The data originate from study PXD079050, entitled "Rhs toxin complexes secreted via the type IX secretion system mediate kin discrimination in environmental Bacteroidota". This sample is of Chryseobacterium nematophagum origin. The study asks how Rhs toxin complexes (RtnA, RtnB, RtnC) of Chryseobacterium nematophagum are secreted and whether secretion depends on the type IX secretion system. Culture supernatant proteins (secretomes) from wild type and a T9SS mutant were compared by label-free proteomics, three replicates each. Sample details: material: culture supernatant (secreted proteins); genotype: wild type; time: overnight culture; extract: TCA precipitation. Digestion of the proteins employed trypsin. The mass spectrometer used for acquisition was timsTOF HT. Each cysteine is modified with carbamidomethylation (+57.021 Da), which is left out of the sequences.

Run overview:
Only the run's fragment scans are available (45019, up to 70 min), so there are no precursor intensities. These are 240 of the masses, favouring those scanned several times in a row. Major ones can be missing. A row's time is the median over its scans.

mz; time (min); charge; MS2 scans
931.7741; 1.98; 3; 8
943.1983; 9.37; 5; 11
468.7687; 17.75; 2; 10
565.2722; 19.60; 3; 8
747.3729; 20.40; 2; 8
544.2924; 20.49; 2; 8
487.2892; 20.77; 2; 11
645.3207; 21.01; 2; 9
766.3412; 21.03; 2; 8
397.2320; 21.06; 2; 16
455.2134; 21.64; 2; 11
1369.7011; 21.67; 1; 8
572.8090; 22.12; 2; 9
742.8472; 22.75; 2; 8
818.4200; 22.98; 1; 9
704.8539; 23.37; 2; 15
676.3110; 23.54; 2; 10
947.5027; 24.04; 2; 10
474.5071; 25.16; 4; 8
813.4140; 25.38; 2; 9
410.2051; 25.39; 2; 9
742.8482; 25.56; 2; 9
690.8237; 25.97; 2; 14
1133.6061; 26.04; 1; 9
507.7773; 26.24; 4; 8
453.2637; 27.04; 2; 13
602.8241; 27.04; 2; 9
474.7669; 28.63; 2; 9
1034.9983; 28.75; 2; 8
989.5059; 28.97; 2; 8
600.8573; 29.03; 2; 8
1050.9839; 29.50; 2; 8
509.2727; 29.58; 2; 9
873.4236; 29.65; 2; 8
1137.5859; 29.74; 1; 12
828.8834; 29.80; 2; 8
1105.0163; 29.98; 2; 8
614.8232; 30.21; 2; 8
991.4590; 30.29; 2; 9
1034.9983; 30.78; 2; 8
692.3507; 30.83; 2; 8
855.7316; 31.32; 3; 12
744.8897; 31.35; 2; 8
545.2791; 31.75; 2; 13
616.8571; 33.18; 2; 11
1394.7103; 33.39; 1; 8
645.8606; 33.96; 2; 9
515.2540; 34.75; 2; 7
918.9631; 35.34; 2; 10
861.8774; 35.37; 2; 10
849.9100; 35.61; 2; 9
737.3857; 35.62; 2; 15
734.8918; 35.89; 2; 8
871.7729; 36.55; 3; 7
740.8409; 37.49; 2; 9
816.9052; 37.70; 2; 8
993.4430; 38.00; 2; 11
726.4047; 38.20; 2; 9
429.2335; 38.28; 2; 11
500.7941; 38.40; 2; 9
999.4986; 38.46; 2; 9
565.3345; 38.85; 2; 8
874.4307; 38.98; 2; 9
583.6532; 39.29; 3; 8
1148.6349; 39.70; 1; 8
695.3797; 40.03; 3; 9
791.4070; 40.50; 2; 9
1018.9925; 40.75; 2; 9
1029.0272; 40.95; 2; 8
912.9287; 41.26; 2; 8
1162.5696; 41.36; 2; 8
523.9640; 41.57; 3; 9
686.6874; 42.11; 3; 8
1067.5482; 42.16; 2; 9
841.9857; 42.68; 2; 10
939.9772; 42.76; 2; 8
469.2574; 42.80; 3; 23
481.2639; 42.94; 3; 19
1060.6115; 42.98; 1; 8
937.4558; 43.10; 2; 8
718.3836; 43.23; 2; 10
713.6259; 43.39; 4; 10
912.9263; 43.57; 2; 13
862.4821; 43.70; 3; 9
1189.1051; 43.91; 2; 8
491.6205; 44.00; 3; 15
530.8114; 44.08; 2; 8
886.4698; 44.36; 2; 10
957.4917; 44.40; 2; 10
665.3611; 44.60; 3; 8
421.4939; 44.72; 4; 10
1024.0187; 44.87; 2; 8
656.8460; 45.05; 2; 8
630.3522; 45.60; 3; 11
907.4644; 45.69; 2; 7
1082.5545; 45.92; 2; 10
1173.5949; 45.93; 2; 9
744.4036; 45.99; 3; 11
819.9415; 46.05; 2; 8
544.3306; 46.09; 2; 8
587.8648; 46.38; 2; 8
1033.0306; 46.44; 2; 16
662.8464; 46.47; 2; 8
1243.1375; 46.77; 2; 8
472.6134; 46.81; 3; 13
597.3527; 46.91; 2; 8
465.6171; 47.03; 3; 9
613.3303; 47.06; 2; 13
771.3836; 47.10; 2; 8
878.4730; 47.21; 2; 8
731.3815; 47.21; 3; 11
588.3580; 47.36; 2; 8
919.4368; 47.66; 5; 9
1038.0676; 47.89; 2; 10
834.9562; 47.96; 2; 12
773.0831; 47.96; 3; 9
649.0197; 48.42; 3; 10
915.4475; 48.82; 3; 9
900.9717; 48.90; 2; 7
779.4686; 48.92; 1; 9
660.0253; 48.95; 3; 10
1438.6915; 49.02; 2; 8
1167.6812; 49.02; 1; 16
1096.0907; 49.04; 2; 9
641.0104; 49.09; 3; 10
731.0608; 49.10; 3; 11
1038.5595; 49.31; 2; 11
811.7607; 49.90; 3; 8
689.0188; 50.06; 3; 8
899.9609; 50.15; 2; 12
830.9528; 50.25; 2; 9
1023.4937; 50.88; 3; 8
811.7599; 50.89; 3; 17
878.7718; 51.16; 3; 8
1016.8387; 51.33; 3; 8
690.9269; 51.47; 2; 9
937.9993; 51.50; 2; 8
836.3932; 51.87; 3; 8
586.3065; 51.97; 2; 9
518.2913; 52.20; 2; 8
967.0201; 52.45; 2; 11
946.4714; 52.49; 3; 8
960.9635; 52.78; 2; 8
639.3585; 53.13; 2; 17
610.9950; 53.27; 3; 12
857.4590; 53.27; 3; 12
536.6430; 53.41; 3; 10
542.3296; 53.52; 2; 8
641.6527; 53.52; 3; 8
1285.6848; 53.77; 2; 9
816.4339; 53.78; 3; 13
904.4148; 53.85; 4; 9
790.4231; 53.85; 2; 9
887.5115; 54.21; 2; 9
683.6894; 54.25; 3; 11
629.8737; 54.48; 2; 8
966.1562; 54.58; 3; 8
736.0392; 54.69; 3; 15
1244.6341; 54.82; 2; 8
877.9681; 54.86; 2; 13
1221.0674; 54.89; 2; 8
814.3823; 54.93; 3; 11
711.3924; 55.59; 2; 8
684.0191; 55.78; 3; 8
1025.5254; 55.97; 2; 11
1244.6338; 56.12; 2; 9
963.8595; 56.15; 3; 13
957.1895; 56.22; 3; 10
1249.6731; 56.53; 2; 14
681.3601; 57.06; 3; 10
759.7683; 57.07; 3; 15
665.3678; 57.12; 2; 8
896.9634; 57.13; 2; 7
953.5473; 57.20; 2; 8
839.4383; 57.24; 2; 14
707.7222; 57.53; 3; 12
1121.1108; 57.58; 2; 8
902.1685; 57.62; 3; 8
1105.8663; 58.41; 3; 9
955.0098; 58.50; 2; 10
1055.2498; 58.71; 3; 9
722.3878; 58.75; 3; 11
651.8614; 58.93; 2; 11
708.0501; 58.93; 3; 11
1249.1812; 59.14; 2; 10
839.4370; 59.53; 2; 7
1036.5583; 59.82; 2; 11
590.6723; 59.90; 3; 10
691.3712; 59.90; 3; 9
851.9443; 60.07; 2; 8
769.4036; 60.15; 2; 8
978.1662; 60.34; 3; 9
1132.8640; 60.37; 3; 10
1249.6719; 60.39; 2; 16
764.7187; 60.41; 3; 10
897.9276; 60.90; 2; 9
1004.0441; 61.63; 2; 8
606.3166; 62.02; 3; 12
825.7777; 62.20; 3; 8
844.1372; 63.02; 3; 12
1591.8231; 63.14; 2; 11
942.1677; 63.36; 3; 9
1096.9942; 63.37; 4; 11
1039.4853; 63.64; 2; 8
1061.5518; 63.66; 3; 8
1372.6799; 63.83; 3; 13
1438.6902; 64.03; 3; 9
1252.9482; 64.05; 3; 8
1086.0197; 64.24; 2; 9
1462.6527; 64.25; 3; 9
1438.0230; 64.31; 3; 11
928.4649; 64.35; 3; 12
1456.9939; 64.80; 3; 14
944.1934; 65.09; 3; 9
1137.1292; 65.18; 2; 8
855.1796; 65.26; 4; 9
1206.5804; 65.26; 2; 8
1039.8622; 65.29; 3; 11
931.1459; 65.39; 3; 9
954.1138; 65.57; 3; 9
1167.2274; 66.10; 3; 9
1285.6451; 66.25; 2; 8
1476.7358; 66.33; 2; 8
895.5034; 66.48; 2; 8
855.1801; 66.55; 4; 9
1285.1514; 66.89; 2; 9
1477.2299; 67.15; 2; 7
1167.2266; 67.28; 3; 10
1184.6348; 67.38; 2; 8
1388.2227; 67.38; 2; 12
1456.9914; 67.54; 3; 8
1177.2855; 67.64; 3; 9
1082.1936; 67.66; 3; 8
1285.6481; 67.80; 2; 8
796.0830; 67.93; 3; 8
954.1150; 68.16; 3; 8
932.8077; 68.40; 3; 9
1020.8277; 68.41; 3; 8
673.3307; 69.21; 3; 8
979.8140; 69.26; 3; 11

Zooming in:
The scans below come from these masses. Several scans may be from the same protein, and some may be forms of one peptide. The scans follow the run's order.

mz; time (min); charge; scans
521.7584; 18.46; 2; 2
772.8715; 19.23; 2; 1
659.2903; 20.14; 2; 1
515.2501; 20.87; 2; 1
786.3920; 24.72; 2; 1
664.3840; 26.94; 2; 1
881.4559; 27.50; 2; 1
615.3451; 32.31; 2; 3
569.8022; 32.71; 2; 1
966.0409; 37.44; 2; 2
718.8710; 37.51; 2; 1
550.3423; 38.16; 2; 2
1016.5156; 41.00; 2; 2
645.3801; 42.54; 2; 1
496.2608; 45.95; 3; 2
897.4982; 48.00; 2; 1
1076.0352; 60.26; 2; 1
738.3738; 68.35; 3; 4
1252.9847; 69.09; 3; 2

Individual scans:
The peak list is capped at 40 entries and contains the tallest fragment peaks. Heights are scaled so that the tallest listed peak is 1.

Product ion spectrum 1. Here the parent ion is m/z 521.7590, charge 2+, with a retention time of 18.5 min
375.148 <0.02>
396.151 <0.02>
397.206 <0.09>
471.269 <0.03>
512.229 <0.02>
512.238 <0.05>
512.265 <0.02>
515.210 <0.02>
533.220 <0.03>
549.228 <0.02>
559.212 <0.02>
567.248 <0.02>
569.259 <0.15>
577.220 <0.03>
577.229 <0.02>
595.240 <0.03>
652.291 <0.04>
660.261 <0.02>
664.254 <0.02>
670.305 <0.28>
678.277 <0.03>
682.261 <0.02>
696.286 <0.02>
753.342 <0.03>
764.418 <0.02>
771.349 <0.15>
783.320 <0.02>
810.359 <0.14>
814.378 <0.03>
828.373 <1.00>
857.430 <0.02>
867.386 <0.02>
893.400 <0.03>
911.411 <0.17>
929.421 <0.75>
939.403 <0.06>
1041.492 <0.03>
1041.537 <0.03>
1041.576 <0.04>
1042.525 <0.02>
Explained peaks:
| m/z | ion |
|---|---|
| 397.206 | y3 +YSK |
| 512.238 | y4 +D |
| 569.259 | y5 +G |
| 670.305 | y6 +T |
| 771.349 | y7 +T |
| 828.373 | y8 +G |
| 929.421 | y9 +T |
| 652.291 | y6-H2O |
| 753.342 | y7-H2O |
| 810.359 | y8-H2O |
| 911.411 | y9-H2O |
| 375.148 | int. TTGD |
Top candidate: ITGTTGDYSK [99%]
From: Malate dehydrogenase (D1631_07460, A0A3M7LBH1)

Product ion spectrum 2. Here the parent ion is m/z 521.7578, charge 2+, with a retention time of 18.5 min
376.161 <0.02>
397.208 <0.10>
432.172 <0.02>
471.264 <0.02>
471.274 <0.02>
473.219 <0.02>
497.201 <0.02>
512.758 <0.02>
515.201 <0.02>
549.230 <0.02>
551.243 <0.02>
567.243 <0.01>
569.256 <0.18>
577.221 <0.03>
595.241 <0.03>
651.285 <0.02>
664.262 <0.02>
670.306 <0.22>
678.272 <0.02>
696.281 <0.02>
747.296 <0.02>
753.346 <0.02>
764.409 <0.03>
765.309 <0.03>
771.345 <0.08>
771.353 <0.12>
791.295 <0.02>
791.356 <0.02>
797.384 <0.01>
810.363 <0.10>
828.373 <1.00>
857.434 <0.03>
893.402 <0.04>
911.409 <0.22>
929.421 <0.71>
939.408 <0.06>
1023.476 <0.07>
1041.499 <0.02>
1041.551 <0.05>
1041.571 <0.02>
Same precursor as scan 1 and at about the same time. The peaks in common include that scan's y3, y5, y6, y7, y8 and y9.
Explained peaks:
| m/z | ion |
|---|---|
| 397.208 | y3 +YSK |
| 569.256 | y5 +GD |
| 670.306 | y6 +T |
| 771.353 | y7 +T |
| 828.373 | y8 +G |
| 929.421 | y9 +T |
| 551.243 | y5-H2O |
| 753.346 | y7-H2O |
| 810.363 | y8-H2O |
| 911.409 | y9-H2O |
| 791.356 | b8-H2O |
Top candidate: ITGTTGDYSK [99%]
From: Malate dehydrogenase (D1631_07460, A0A3M7LBH1)

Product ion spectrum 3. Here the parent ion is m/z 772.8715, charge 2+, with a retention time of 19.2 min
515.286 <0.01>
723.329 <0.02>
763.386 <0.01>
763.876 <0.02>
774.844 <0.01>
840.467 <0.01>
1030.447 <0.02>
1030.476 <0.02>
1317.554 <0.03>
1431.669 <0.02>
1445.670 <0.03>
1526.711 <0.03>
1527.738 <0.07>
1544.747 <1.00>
Explained peaks:
| m/z | ion |
|---|---|
| 1030.447 | y9 |
| 1317.554 | y12 +TAD |
| 723.329 | y13²⁺ +K |
Top candidate: VKTADGQEGYAYSR [60%]
From: SH3 domain-containing protein (D1631_07305, A0A3M7TE11), if the peptide is right

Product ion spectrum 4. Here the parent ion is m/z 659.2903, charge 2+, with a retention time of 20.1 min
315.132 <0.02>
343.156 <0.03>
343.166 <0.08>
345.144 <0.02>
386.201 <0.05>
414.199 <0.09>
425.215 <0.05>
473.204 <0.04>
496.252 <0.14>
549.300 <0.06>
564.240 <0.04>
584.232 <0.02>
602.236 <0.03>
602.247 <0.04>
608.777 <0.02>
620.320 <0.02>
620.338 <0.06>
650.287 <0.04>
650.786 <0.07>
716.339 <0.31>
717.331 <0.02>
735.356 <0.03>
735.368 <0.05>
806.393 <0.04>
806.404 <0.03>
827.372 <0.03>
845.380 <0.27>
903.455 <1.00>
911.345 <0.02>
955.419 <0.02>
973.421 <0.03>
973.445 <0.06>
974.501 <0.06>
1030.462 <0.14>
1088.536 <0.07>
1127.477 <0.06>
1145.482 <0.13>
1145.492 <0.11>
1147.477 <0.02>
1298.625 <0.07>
Explained peaks:
| m/z | ion |
|---|---|
| 425.215 | y3 +YSR |
| 496.252 | y4 +A |
| 716.339 | y6 +GY |
| 845.380 | y7 +E |
| 973.445 | y8 +Q |
| 1030.462 | y9 +G |
| 1145.482 | y10 +D |
| 608.777 | y11²⁺ +A |
| 345.144 | b4 |
| 473.204 | b5 +Q |
| 602.236 | b6 +E |
| 827.372 | y7-H2O |
| 955.419 | y8-H2O |
| 1127.477 | y10-H2O |
| 564.240 | y10-H2O²⁺ |
| 584.232 | b6-H2O |
| 650.287 | precursor-H2O²⁺ |
| 650.786 | precursor-NH3²⁺ |
| 315.132 | int. GQE |
Top candidate: TADGQEGYAYSR [99%]
From: SH3 domain-containing protein (D1631_07305, A0A3M7TE11)

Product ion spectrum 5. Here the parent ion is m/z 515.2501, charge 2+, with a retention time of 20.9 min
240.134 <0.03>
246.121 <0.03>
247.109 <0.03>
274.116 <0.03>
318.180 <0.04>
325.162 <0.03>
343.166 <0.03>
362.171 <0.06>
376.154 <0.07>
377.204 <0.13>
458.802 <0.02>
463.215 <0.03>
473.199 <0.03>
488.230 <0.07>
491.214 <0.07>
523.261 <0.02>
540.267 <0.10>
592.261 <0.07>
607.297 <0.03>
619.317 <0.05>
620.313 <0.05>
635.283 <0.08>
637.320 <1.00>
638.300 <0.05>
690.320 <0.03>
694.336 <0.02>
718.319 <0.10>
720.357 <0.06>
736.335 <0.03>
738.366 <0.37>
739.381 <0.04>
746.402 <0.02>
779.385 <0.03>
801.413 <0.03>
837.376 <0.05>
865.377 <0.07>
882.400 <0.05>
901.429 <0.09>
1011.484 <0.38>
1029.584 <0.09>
Explained peaks:
| m/z | ion |
|---|---|
| 377.204 | y3 +TEK |
| 540.267 | y4 +Y |
| 637.320 | y5 +P |
| 738.366 | y6 +T |
| 901.429 | y7 +Y |
| 720.357 | y6-H2O |
| 274.116 | b2-H2O |
| 376.154 | b3-NH3 |
| 473.199 | b4-NH3 |
| 635.283 | b5-H2O |
| 736.335 | b6-H2O |
| 865.377 | b7-H2O |
| 362.171 | int. YTP |
| 491.214 | int. PYTE |
Top candidate: QYTPYTEK [99%]
From: Hemin receptor (D1632_13560, A0A3M7LAW2)

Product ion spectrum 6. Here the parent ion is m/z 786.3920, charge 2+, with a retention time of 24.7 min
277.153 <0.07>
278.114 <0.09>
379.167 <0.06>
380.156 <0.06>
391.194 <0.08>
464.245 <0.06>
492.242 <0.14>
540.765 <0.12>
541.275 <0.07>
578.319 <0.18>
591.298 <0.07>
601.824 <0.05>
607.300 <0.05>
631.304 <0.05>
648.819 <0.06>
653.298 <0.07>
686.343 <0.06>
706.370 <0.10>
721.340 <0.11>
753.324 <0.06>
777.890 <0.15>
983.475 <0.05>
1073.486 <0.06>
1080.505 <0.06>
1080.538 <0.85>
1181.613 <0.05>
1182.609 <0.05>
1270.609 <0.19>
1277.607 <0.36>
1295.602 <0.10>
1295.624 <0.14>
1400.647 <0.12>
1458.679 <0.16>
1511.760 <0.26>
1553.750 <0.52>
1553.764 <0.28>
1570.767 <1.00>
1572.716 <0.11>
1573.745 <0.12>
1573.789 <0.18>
Explained peaks:
| m/z | ion |
|---|---|
| 578.319 | y6 |
| 706.370 | y7 +Q |
| 983.475 | y9 +NY |
| 1080.538 | y10 +P |
| 540.765 | y10²⁺ |
| 591.298 | y11²⁺ +T |
| 1295.624 | y12 +N |
| 1458.679 | y13 +Y |
| 277.153 | b2 +IY |
| 391.194 | b3 +N |
| 492.242 | b4 +T |
| 1277.607 | y12-H2O |
| 721.340 | y13-NH3²⁺ |
| 464.245 | a4 |
| 278.114 | int. YN |
Top candidate: IYNTPNYQGTTATK [99%]
From: GEVED domain-containing protein (D1632_04955, A0A3M7LE63)

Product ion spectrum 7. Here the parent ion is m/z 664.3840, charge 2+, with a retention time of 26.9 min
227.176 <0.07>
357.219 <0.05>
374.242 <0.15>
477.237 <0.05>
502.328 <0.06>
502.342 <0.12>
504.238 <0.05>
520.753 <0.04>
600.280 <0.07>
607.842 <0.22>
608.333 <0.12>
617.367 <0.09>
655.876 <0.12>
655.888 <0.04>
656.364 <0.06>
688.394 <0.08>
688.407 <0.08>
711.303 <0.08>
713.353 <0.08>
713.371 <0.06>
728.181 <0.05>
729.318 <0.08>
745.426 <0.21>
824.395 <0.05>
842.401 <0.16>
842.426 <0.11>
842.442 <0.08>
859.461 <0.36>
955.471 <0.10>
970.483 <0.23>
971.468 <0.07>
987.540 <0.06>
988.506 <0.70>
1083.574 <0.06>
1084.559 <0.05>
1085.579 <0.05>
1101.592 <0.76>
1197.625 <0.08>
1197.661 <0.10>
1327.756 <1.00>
Explained peaks:
| m/z | ion |
|---|---|
| 374.242 | y3 +NIK |
| 502.342 | y4 +K |
| 617.367 | y5 +D |
| 688.394 | y6 +A |
| 745.426 | y7 +G |
| 859.461 | y8 +N |
| 988.506 | y9 +E |
| 1101.592 | y10 +I |
| 607.842 | y11²⁺ +L |
| 227.176 | b2 +LL |
| 357.219 | y3-NH3 |
| 842.442 | y8-NH3 |
| 970.483 | y9-H2O |
| 971.468 | y9-NH3 |
| 1083.574 | y10-H2O |
| 1084.559 | y10-NH3 |
| 1197.661 | y11-NH3 |
| 655.876 | precursor-NH3²⁺ |
| 1327.756 | precursor |
Top candidate: LLIENGADKNIK [99%]
From: Ankyrin repeat domain-containing protein (D1632_07940, A0A3M7LDF2)

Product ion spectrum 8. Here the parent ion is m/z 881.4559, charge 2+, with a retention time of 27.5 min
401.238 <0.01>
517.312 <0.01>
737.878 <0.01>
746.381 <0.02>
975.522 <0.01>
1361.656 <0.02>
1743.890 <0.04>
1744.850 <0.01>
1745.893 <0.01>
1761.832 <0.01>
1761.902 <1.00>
Explained peaks:
| m/z | ion |
|---|---|
| 517.312 | y4 |
| 746.381 | y6 +ND |
| 975.522 | y8 +TK |
| 1361.656 | y11 +EQE |
| 737.878 | y12²⁺ +I |
| 401.238 | b4 |
| 1761.902 | precursor |
Top candidate: SSIIEQETKNDQITR [90%]
From: Tetratricopeptide repeat protein (D1632_01315, A0A3M7LGI4)

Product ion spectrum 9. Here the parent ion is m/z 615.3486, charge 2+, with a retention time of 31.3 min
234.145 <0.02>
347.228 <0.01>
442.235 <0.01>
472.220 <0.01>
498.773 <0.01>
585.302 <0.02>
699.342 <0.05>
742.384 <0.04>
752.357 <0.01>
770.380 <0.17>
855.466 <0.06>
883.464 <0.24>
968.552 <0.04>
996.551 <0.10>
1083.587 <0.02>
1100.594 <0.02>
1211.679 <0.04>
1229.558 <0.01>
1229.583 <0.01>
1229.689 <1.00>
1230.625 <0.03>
Explained peaks:
| m/z | ion |
|---|---|
| 234.145 | y2 +SK |
| 347.228 | y3 +I |
| 472.220 | b4 |
| 585.302 | b5 +L |
| 699.342 | b6 +N |
| 770.380 | b7 +A |
| 883.464 | b8 +L |
| 442.235 | b8²⁺ |
| 996.551 | b9 +I |
| 498.773 | b9²⁺ |
| 1083.587 | b10 +S |
| 752.357 | b7-H2O |
| 742.384 | a7 |
| 855.466 | a8 |
| 968.552 | a9 |
| 1229.689 | precursor |
Top candidate: ARDELNALISK [99%]
From: Uncharacterized protein (D1631_17335, A0A3M7TMQ6)

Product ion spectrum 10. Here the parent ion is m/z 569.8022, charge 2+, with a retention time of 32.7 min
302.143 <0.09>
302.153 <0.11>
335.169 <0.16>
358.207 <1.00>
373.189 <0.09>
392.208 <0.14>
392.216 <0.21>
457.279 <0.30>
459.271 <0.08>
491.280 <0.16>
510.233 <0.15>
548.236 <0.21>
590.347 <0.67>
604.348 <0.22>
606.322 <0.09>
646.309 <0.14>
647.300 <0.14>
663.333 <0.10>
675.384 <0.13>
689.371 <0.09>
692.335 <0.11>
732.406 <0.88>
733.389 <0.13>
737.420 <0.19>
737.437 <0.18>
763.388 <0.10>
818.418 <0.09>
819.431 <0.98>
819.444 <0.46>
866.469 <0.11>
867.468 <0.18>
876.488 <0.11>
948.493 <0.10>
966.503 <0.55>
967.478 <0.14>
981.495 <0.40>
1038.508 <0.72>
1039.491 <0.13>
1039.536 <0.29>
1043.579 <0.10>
Explained peaks:
| m/z | ion |
|---|---|
| 358.207 | y3 +PNK |
| 457.279 | y4 +V |
| 604.348 | y5 +F |
| 675.384 | y6 +A |
| 732.406 | y7 +G |
| 819.431 | y8 +S |
| 966.503 | y9 +F |
| 948.493 | y9-H2O |
| 302.153 | b3-H2O |
| 763.388 | b8-H2O |
Top candidate: ATFSGAFVPNK [99%]
From: Hemin receptor (D1632_13560, A0A3M7LAW2)
Probably co-isolated: VGDEFVVSSAK (2+), giving y4 392.216, y5 491.280, b5 548.236, y7 737.420, y8 866.469, y9 981.495, y10 1038.508

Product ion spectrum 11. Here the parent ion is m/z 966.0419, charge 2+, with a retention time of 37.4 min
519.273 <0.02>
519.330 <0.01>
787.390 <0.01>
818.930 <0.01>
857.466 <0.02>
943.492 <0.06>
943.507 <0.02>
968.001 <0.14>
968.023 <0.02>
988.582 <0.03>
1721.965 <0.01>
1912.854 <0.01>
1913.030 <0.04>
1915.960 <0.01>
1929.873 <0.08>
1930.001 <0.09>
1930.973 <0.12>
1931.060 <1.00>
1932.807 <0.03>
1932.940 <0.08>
Explained peaks:
| m/z | ion |
|---|---|
| 519.273 | y5 |
| 943.492 | y9 |
| 988.582 | b9 |
| 1931.060 | precursor |
Top candidate: KGVVYTLNIPVNNPSSTK [60%]
From: GEVED domain-containing protein (D1632_04955, A0A3M7LE63), if the peptide is right

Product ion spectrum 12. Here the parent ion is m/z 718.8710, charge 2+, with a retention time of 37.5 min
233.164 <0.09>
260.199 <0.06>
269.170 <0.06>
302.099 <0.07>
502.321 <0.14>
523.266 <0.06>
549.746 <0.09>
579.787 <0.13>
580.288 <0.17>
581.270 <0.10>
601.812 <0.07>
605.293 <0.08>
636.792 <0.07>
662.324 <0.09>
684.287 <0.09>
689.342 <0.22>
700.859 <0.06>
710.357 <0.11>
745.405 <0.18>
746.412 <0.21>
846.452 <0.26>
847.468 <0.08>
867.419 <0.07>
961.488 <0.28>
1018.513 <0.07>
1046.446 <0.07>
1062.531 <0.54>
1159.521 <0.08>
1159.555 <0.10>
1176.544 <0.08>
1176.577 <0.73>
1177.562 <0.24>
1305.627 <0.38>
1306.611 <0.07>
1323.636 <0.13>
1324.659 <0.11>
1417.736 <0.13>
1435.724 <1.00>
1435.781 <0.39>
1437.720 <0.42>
Explained peaks:
| m/z | ion |
|---|---|
| 260.199 | y2 +LK |
| 502.321 | y4 +EL |
| 745.405 | y6 +NE |
| 846.452 | y7 +T |
| 961.488 | y8 +D |
| 1062.531 | y9 +T |
| 1176.577 | y10 +N |
| 1323.636 | y11 +F |
| 662.324 | y11²⁺ |
| 523.266 | y9-NH3²⁺ |
| 1159.555 | y10-NH3 |
| 579.787 | y10-H2O²⁺ |
| 580.288 | y10-NH3²⁺ |
| 1305.627 | y11-H2O |
| 1306.611 | y11-NH3 |
| 1046.446 | b9-H2O |
| 1159.521 | b10-H2O |
| 233.164 | a2 |
| 710.357 | precursor-NH3²⁺ |
Top candidate: IFNTDTNEELLK [50%]; or IFNTDTNEELIK [50%]
From: TerD family protein (D1632_16020, A0A3M7LAJ8)

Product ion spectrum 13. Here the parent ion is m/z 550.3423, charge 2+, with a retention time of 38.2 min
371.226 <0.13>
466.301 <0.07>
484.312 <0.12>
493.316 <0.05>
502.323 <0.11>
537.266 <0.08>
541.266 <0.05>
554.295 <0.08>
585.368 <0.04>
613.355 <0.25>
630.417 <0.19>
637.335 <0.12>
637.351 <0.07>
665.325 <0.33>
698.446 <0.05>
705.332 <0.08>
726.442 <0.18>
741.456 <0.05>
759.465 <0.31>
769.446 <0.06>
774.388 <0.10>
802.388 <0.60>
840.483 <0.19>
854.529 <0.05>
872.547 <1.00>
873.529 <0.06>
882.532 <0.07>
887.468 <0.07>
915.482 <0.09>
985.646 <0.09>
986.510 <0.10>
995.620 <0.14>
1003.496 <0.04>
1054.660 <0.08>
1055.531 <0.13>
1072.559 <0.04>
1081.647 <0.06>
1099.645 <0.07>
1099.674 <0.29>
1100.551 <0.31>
Explained peaks:
| m/z | ion |
|---|---|
| 502.323 | y4 |
| 630.417 | y5 +K |
| 759.465 | y6 +E |
| 872.547 | y7 +L |
| 985.646 | y8 +I |
| 493.316 | y8²⁺ |
| 840.483 | b7 |
| 371.226 | y3-H2O |
| 484.312 | y4-H2O |
| 741.456 | y6-H2O |
| 854.529 | y7-H2O |
| 1099.674 | precursor |
Top candidate: NILEKLEIK [99%]
From: UDP-N-acetylmuramoylalanine--D-glutamate ligase (murD, A0A3M7LGJ2)

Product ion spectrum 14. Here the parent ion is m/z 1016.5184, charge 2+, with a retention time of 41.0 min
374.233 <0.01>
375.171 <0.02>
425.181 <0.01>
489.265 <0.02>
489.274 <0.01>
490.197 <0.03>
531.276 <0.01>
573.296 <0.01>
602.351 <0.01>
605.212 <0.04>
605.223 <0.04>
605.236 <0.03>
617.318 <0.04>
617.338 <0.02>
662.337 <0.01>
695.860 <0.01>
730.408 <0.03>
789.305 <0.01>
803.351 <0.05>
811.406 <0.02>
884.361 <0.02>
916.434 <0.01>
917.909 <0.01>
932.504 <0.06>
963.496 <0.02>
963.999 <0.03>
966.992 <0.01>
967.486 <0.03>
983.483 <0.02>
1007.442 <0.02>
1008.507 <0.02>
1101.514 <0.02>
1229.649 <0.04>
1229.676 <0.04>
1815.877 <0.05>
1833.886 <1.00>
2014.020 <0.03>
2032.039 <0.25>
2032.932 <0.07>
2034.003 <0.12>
Explained peaks:
| m/z | ion |
|---|---|
| 374.233 | y3 +INK |
| 489.265 | y4 +D |
| 617.318 | y5 +Q |
| 730.408 | y6 +I |
| 932.504 | y8 +TT |
| 1229.676 | y11 +PSI |
| 1833.886 | y16 |
| 966.992 | y17²⁺ +V |
| 573.296 | b5 |
| 803.351 | b7 +DD |
| 1815.877 | y16-H2O |
| 605.223 | int. PYNDD |
| 967.486 | y17²⁺ isotope |
Top candidate: VVPYNDDPSITTIQDINK [99%]
From: GEVED domain-containing protein (D1632_04955, A0A3M7LE63)

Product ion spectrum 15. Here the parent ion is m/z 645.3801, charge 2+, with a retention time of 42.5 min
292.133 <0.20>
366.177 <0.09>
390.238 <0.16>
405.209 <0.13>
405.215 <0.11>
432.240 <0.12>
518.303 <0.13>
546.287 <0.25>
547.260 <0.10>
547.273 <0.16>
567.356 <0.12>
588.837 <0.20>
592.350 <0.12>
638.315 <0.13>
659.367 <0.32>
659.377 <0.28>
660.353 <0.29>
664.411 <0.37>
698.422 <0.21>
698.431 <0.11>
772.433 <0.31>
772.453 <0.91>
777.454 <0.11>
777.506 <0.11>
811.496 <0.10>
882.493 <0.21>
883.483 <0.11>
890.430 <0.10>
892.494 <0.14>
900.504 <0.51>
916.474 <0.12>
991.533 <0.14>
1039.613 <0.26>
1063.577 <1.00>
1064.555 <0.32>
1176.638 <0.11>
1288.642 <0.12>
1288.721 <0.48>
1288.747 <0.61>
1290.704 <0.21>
Explained peaks:
| m/z | ion |
|---|---|
| 432.240 | y4 |
| 546.287 | y5 +N |
| 659.377 | y6 +I |
| 772.453 | y7 +L |
| 900.504 | y8 +Q |
| 1063.577 | y9 +Y |
| 588.837 | y10²⁺ +L |
| 390.238 | b3 +ILY |
| 518.303 | b4 +Q |
| 882.493 | y8-H2O |
| 883.483 | y8-NH3 |
| 405.215 | int. LYQ |
Top candidate: ILYQLINGEVK [99%]
From: Tetratricopeptide repeat protein (D1632_01315, A0A3M7LGI4)

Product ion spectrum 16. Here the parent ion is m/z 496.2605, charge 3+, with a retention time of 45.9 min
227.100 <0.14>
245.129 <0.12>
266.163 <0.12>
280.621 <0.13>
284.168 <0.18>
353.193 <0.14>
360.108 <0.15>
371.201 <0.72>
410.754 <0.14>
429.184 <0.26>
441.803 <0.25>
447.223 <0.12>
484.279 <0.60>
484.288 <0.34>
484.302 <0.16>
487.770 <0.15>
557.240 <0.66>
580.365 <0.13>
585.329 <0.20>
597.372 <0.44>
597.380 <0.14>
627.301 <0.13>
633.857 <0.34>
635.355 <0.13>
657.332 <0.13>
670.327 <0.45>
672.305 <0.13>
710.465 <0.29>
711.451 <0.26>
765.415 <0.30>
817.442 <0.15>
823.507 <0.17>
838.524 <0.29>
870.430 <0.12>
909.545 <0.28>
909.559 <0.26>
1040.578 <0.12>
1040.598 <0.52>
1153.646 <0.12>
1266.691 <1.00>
Explained peaks:
| m/z | ion |
|---|---|
| 284.168 | y2 +HK |
| 371.201 | y3 +S |
| 484.288 | y4 +L |
| 597.372 | y5 +L |
| 710.465 | y6 +L |
| 838.524 | y7 +Q |
| 909.545 | y8 +A |
| 1040.598 | y9 +M |
| 585.329 | y10²⁺ +E |
| 1266.691 | y11 +P |
| 633.857 | y11²⁺ |
| 266.163 | y2-H2O |
| 353.193 | y3-H2O |
| 410.754 | y7-H2O²⁺ |
| 429.184 | b4-H2O |
| 557.240 | int. PEMAQ |
| 670.327 | int. PEMAQL |
Top candidate: GYPEMAQLLLSHK [99%]
From: Ankyrin repeat domain-containing protein (D1632_07940, A0A3M7LDF2)

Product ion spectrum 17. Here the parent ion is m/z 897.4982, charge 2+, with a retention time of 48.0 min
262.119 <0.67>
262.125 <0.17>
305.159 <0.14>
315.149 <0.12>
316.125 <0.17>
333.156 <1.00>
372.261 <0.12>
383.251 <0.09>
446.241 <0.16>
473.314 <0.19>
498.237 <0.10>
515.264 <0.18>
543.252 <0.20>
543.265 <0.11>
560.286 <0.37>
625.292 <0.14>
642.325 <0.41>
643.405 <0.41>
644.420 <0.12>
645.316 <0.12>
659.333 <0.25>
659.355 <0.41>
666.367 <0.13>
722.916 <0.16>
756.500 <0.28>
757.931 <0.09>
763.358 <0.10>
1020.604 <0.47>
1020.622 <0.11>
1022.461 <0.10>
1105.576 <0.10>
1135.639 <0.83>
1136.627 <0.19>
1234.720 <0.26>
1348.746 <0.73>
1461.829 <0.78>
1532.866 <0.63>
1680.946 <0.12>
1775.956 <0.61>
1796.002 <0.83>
Explained peaks:
| m/z | ion |
|---|---|
| 372.261 | y3 +KPK |
| 473.314 | y4 +T |
| 643.405 | y6 +GL |
| 756.500 | y7 +L |
| 1020.604 | y9 +YT |
| 1135.639 | y10 +D |
| 1234.720 | y11 +V |
| 1348.746 | y12 +N |
| 1461.829 | y13 +L |
| 1532.866 | y14 +A |
| 262.119 | b2 +NF |
| 333.156 | b3 +A |
| 446.241 | b4 +L |
| 560.286 | b5 +N |
| 659.355 | b6 +V |
| 666.367 | y12-NH3²⁺ |
| 722.916 | y13-NH3²⁺ |
| 757.931 | y14-H2O²⁺ |
| 315.149 | b3-H2O |
| 316.125 | b3-NH3 |
| 543.252 | b5-NH3 |
| 642.325 | b6-NH3 |
| 305.159 | a3 |
Top candidate: NFALNVDYTLGLTKPK [99%]
From: Hemin receptor (D1632_13560, A0A3M7LAW2)

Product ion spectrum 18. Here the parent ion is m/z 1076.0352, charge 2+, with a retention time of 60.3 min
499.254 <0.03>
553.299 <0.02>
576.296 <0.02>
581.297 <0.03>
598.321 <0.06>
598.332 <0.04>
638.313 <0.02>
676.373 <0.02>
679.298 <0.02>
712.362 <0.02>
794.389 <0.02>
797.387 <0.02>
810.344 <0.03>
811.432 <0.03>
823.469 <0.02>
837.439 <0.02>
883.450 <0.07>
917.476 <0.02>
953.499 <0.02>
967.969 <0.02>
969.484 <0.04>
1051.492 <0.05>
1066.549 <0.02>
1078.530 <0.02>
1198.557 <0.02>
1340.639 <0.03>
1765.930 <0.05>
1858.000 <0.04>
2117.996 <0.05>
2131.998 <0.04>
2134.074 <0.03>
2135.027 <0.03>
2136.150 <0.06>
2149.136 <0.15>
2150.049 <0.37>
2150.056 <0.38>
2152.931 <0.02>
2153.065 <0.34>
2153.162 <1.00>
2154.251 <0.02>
Explained peaks:
| m/z | ion |
|---|---|
| 679.298 | y6 |
| 810.344 | y7 +M |
| 1051.492 | y9 +QL |
| 1198.557 | y10 +F |
| 1340.639 | y12 +AA |
| 499.254 | b5 |
| 598.321 | b6 +V |
| 712.362 | b8 +GG |
| 811.432 | b9 +V |
| 953.499 | b11 +AA |
| 581.297 | b6-NH3 |
| 638.313 | b7-NH3 |
Top candidate: VDLGNVGGVAAFQLMSDSGWK [90%]
From: Hemin receptor (D1632_13560, A0A3M7LAW2)

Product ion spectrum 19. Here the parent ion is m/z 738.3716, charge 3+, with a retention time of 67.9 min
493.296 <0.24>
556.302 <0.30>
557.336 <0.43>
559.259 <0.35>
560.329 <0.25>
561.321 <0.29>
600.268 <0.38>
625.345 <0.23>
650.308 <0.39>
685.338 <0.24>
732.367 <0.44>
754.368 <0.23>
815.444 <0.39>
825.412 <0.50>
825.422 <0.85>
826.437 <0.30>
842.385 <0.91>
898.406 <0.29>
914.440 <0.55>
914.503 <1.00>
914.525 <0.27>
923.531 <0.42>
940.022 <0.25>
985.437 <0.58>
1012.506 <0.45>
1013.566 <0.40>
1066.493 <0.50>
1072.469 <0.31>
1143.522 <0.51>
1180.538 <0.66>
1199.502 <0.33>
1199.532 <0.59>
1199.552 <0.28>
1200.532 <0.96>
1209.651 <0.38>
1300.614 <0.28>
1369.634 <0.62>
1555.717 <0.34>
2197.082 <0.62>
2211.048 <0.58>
Explained peaks:
| m/z | ion |
|---|---|
| 625.345 | y5 |
| 754.368 | y6 +E |
| 825.422 | y7 +A |
| 985.437 | y8 +C |
| 1072.469 | y9 +S |
| 1143.522 | y10 +A |
| 1200.532 | y11 +G |
| 650.308 | y12²⁺ +V |
| 1555.717 | y16 |
| 914.503 | b10 |
| 1013.566 | b11 +V |
| 826.437 | b9-NH3 |
| 732.367 | precursor-H2O³⁺ |
Top candidate: MKVTVVGAGAVGASCAEYIAMK [90%]
From: Malate dehydrogenase (D1631_07460, A0A3M7LBH1)

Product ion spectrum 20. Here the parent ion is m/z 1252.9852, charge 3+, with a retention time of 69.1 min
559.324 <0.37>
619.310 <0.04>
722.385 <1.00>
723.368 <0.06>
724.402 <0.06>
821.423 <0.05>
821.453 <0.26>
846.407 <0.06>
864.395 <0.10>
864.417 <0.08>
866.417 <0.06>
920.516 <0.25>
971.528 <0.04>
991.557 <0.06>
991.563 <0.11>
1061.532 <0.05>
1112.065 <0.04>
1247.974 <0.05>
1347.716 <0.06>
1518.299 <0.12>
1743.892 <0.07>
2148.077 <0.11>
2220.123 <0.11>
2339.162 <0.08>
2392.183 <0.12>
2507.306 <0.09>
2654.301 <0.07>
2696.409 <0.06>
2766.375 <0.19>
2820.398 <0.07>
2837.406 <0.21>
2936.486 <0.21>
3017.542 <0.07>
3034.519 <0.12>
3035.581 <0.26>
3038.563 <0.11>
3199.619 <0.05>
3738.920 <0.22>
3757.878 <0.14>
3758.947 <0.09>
Explained peaks:
| m/z | ion |
|---|---|
| 559.324 | y5 |
| 722.385 | y6 +Y |
| 821.453 | y7 +V |
| 920.516 | y8 +V |
| 991.557 | y9 +A |
| 1347.716 | y12 +QDI |
| 2696.409 | y25 |
| 619.310 | b5 |
| 864.417 | b8 +SSA |
| 1743.892 | b16 |
| 3034.519 | b29 |
| 846.407 | b8-H2O |
| 2148.077 | b20-H2O |
| 2220.123 | b21-NH3 |
| 2392.183 | b23-NH3 |
| 3017.542 | b29-NH3 |
Top candidate: YVELNSSAPVSILQEIYGTTATAQDIAVVYPSSLR with an M+1 precursor [90%]
From: GEVED domain-containing protein (D1632_15945, A0A3M7LAN5)

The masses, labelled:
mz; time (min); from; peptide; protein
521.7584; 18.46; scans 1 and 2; ITGTTGDYSK; Malate dehydrogenase (A0A3M7LBH1)
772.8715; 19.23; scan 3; VKTADGQEGYAYSR (uncertain); SH3 domain-containing protein (A0A3M7TE11), if the peptide is right
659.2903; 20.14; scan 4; TADGQEGYAYSR; SH3 domain-containing protein (A0A3M7TE11)
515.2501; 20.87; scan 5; QYTPYTEK; Hemin receptor (A0A3M7LAW2)
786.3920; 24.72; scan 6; IYNTPNYQGTTATK; GEVED domain-containing protein (A0A3M7LE63)
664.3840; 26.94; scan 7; LLIENGADKNIK; Ankyrin repeat domain-containing protein (A0A3M7LDF2)
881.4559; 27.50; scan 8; SSIIEQETKNDQITR; Tetratricopeptide repeat protein (A0A3M7LGI4)
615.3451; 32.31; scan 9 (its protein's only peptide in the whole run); ARDELNALISK; Uncharacterized protein (A0A3M7TMQ6) (rests on one peptide)
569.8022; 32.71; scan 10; ATFSGAFVPNK; Hemin receptor (A0A3M7LAW2)
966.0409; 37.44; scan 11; KGVVYTLNIPVNNPSSTK (uncertain); GEVED domain-containing protein (A0A3M7LE63), if the peptide is right
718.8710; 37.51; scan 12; IFNTDTNEELLK (I or L uncertain); TerD family protein (A0A3M7LAJ8)
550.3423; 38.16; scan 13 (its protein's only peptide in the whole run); NILEKLEIK; murD (rests on one peptide)
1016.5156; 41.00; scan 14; VVPYNDDPSITTIQDINK; GEVED domain-containing protein (A0A3M7LE63)
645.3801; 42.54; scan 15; ILYQLINGEVK; Tetratricopeptide repeat protein (A0A3M7LGI4)
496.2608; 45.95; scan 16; GYPEMAQLLLSHK; Ankyrin repeat domain-containing protein (A0A3M7LDF2)
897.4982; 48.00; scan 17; NFALNVDYTLGLTKPK; Hemin receptor (A0A3M7LAW2)
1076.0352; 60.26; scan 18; VDLGNVGGVAAFQLMSDSGWK; Hemin receptor (A0A3M7LAW2)
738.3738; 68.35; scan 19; MKVTVVGAGAVGASCAEYIAMK; Malate dehydrogenase (A0A3M7LBH1)
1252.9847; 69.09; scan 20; YVELNSSAPVSILQEIYGTTATAQDIAVVYPSSLR with an M+1 precursor; GEVED domain-containing protein (A0A3M7LAN5)

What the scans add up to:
- Scans 1, 2 and 19: 2 peptides of Malate dehydrogenase (D1631_07460, A0A3M7LBH1). These scans cover residues 1-22 and 58-67 of its 308 residues.
- Scans 5, 10, 17 and 18: 4 peptides of Hemin receptor (D1632_13560, A0A3M7LAW2). These scans cover residues 94-114, 220-227 and 291-317 of its 476 residues.
- Scans 6 and 14: 2 peptides of GEVED domain-containing protein (D1632_04955, A0A3M7LE63). These scans cover residues 1259-1272 and 1527-1544 of its 1876 residues. Scan 11 may belong here too.
- Scans 7 and 16: 2 peptides of Ankyrin repeat domain-containing protein (D1632_07940, A0A3M7LDF2). These scans cover residues 94-106 and 134-145 of its 169 residues.
- Scans 8 and 15: 2 peptides of Tetratricopeptide repeat protein (D1632_01315, A0A3M7LGI4). These scans cover residues 68-78 and 90-104 of its 634 residues.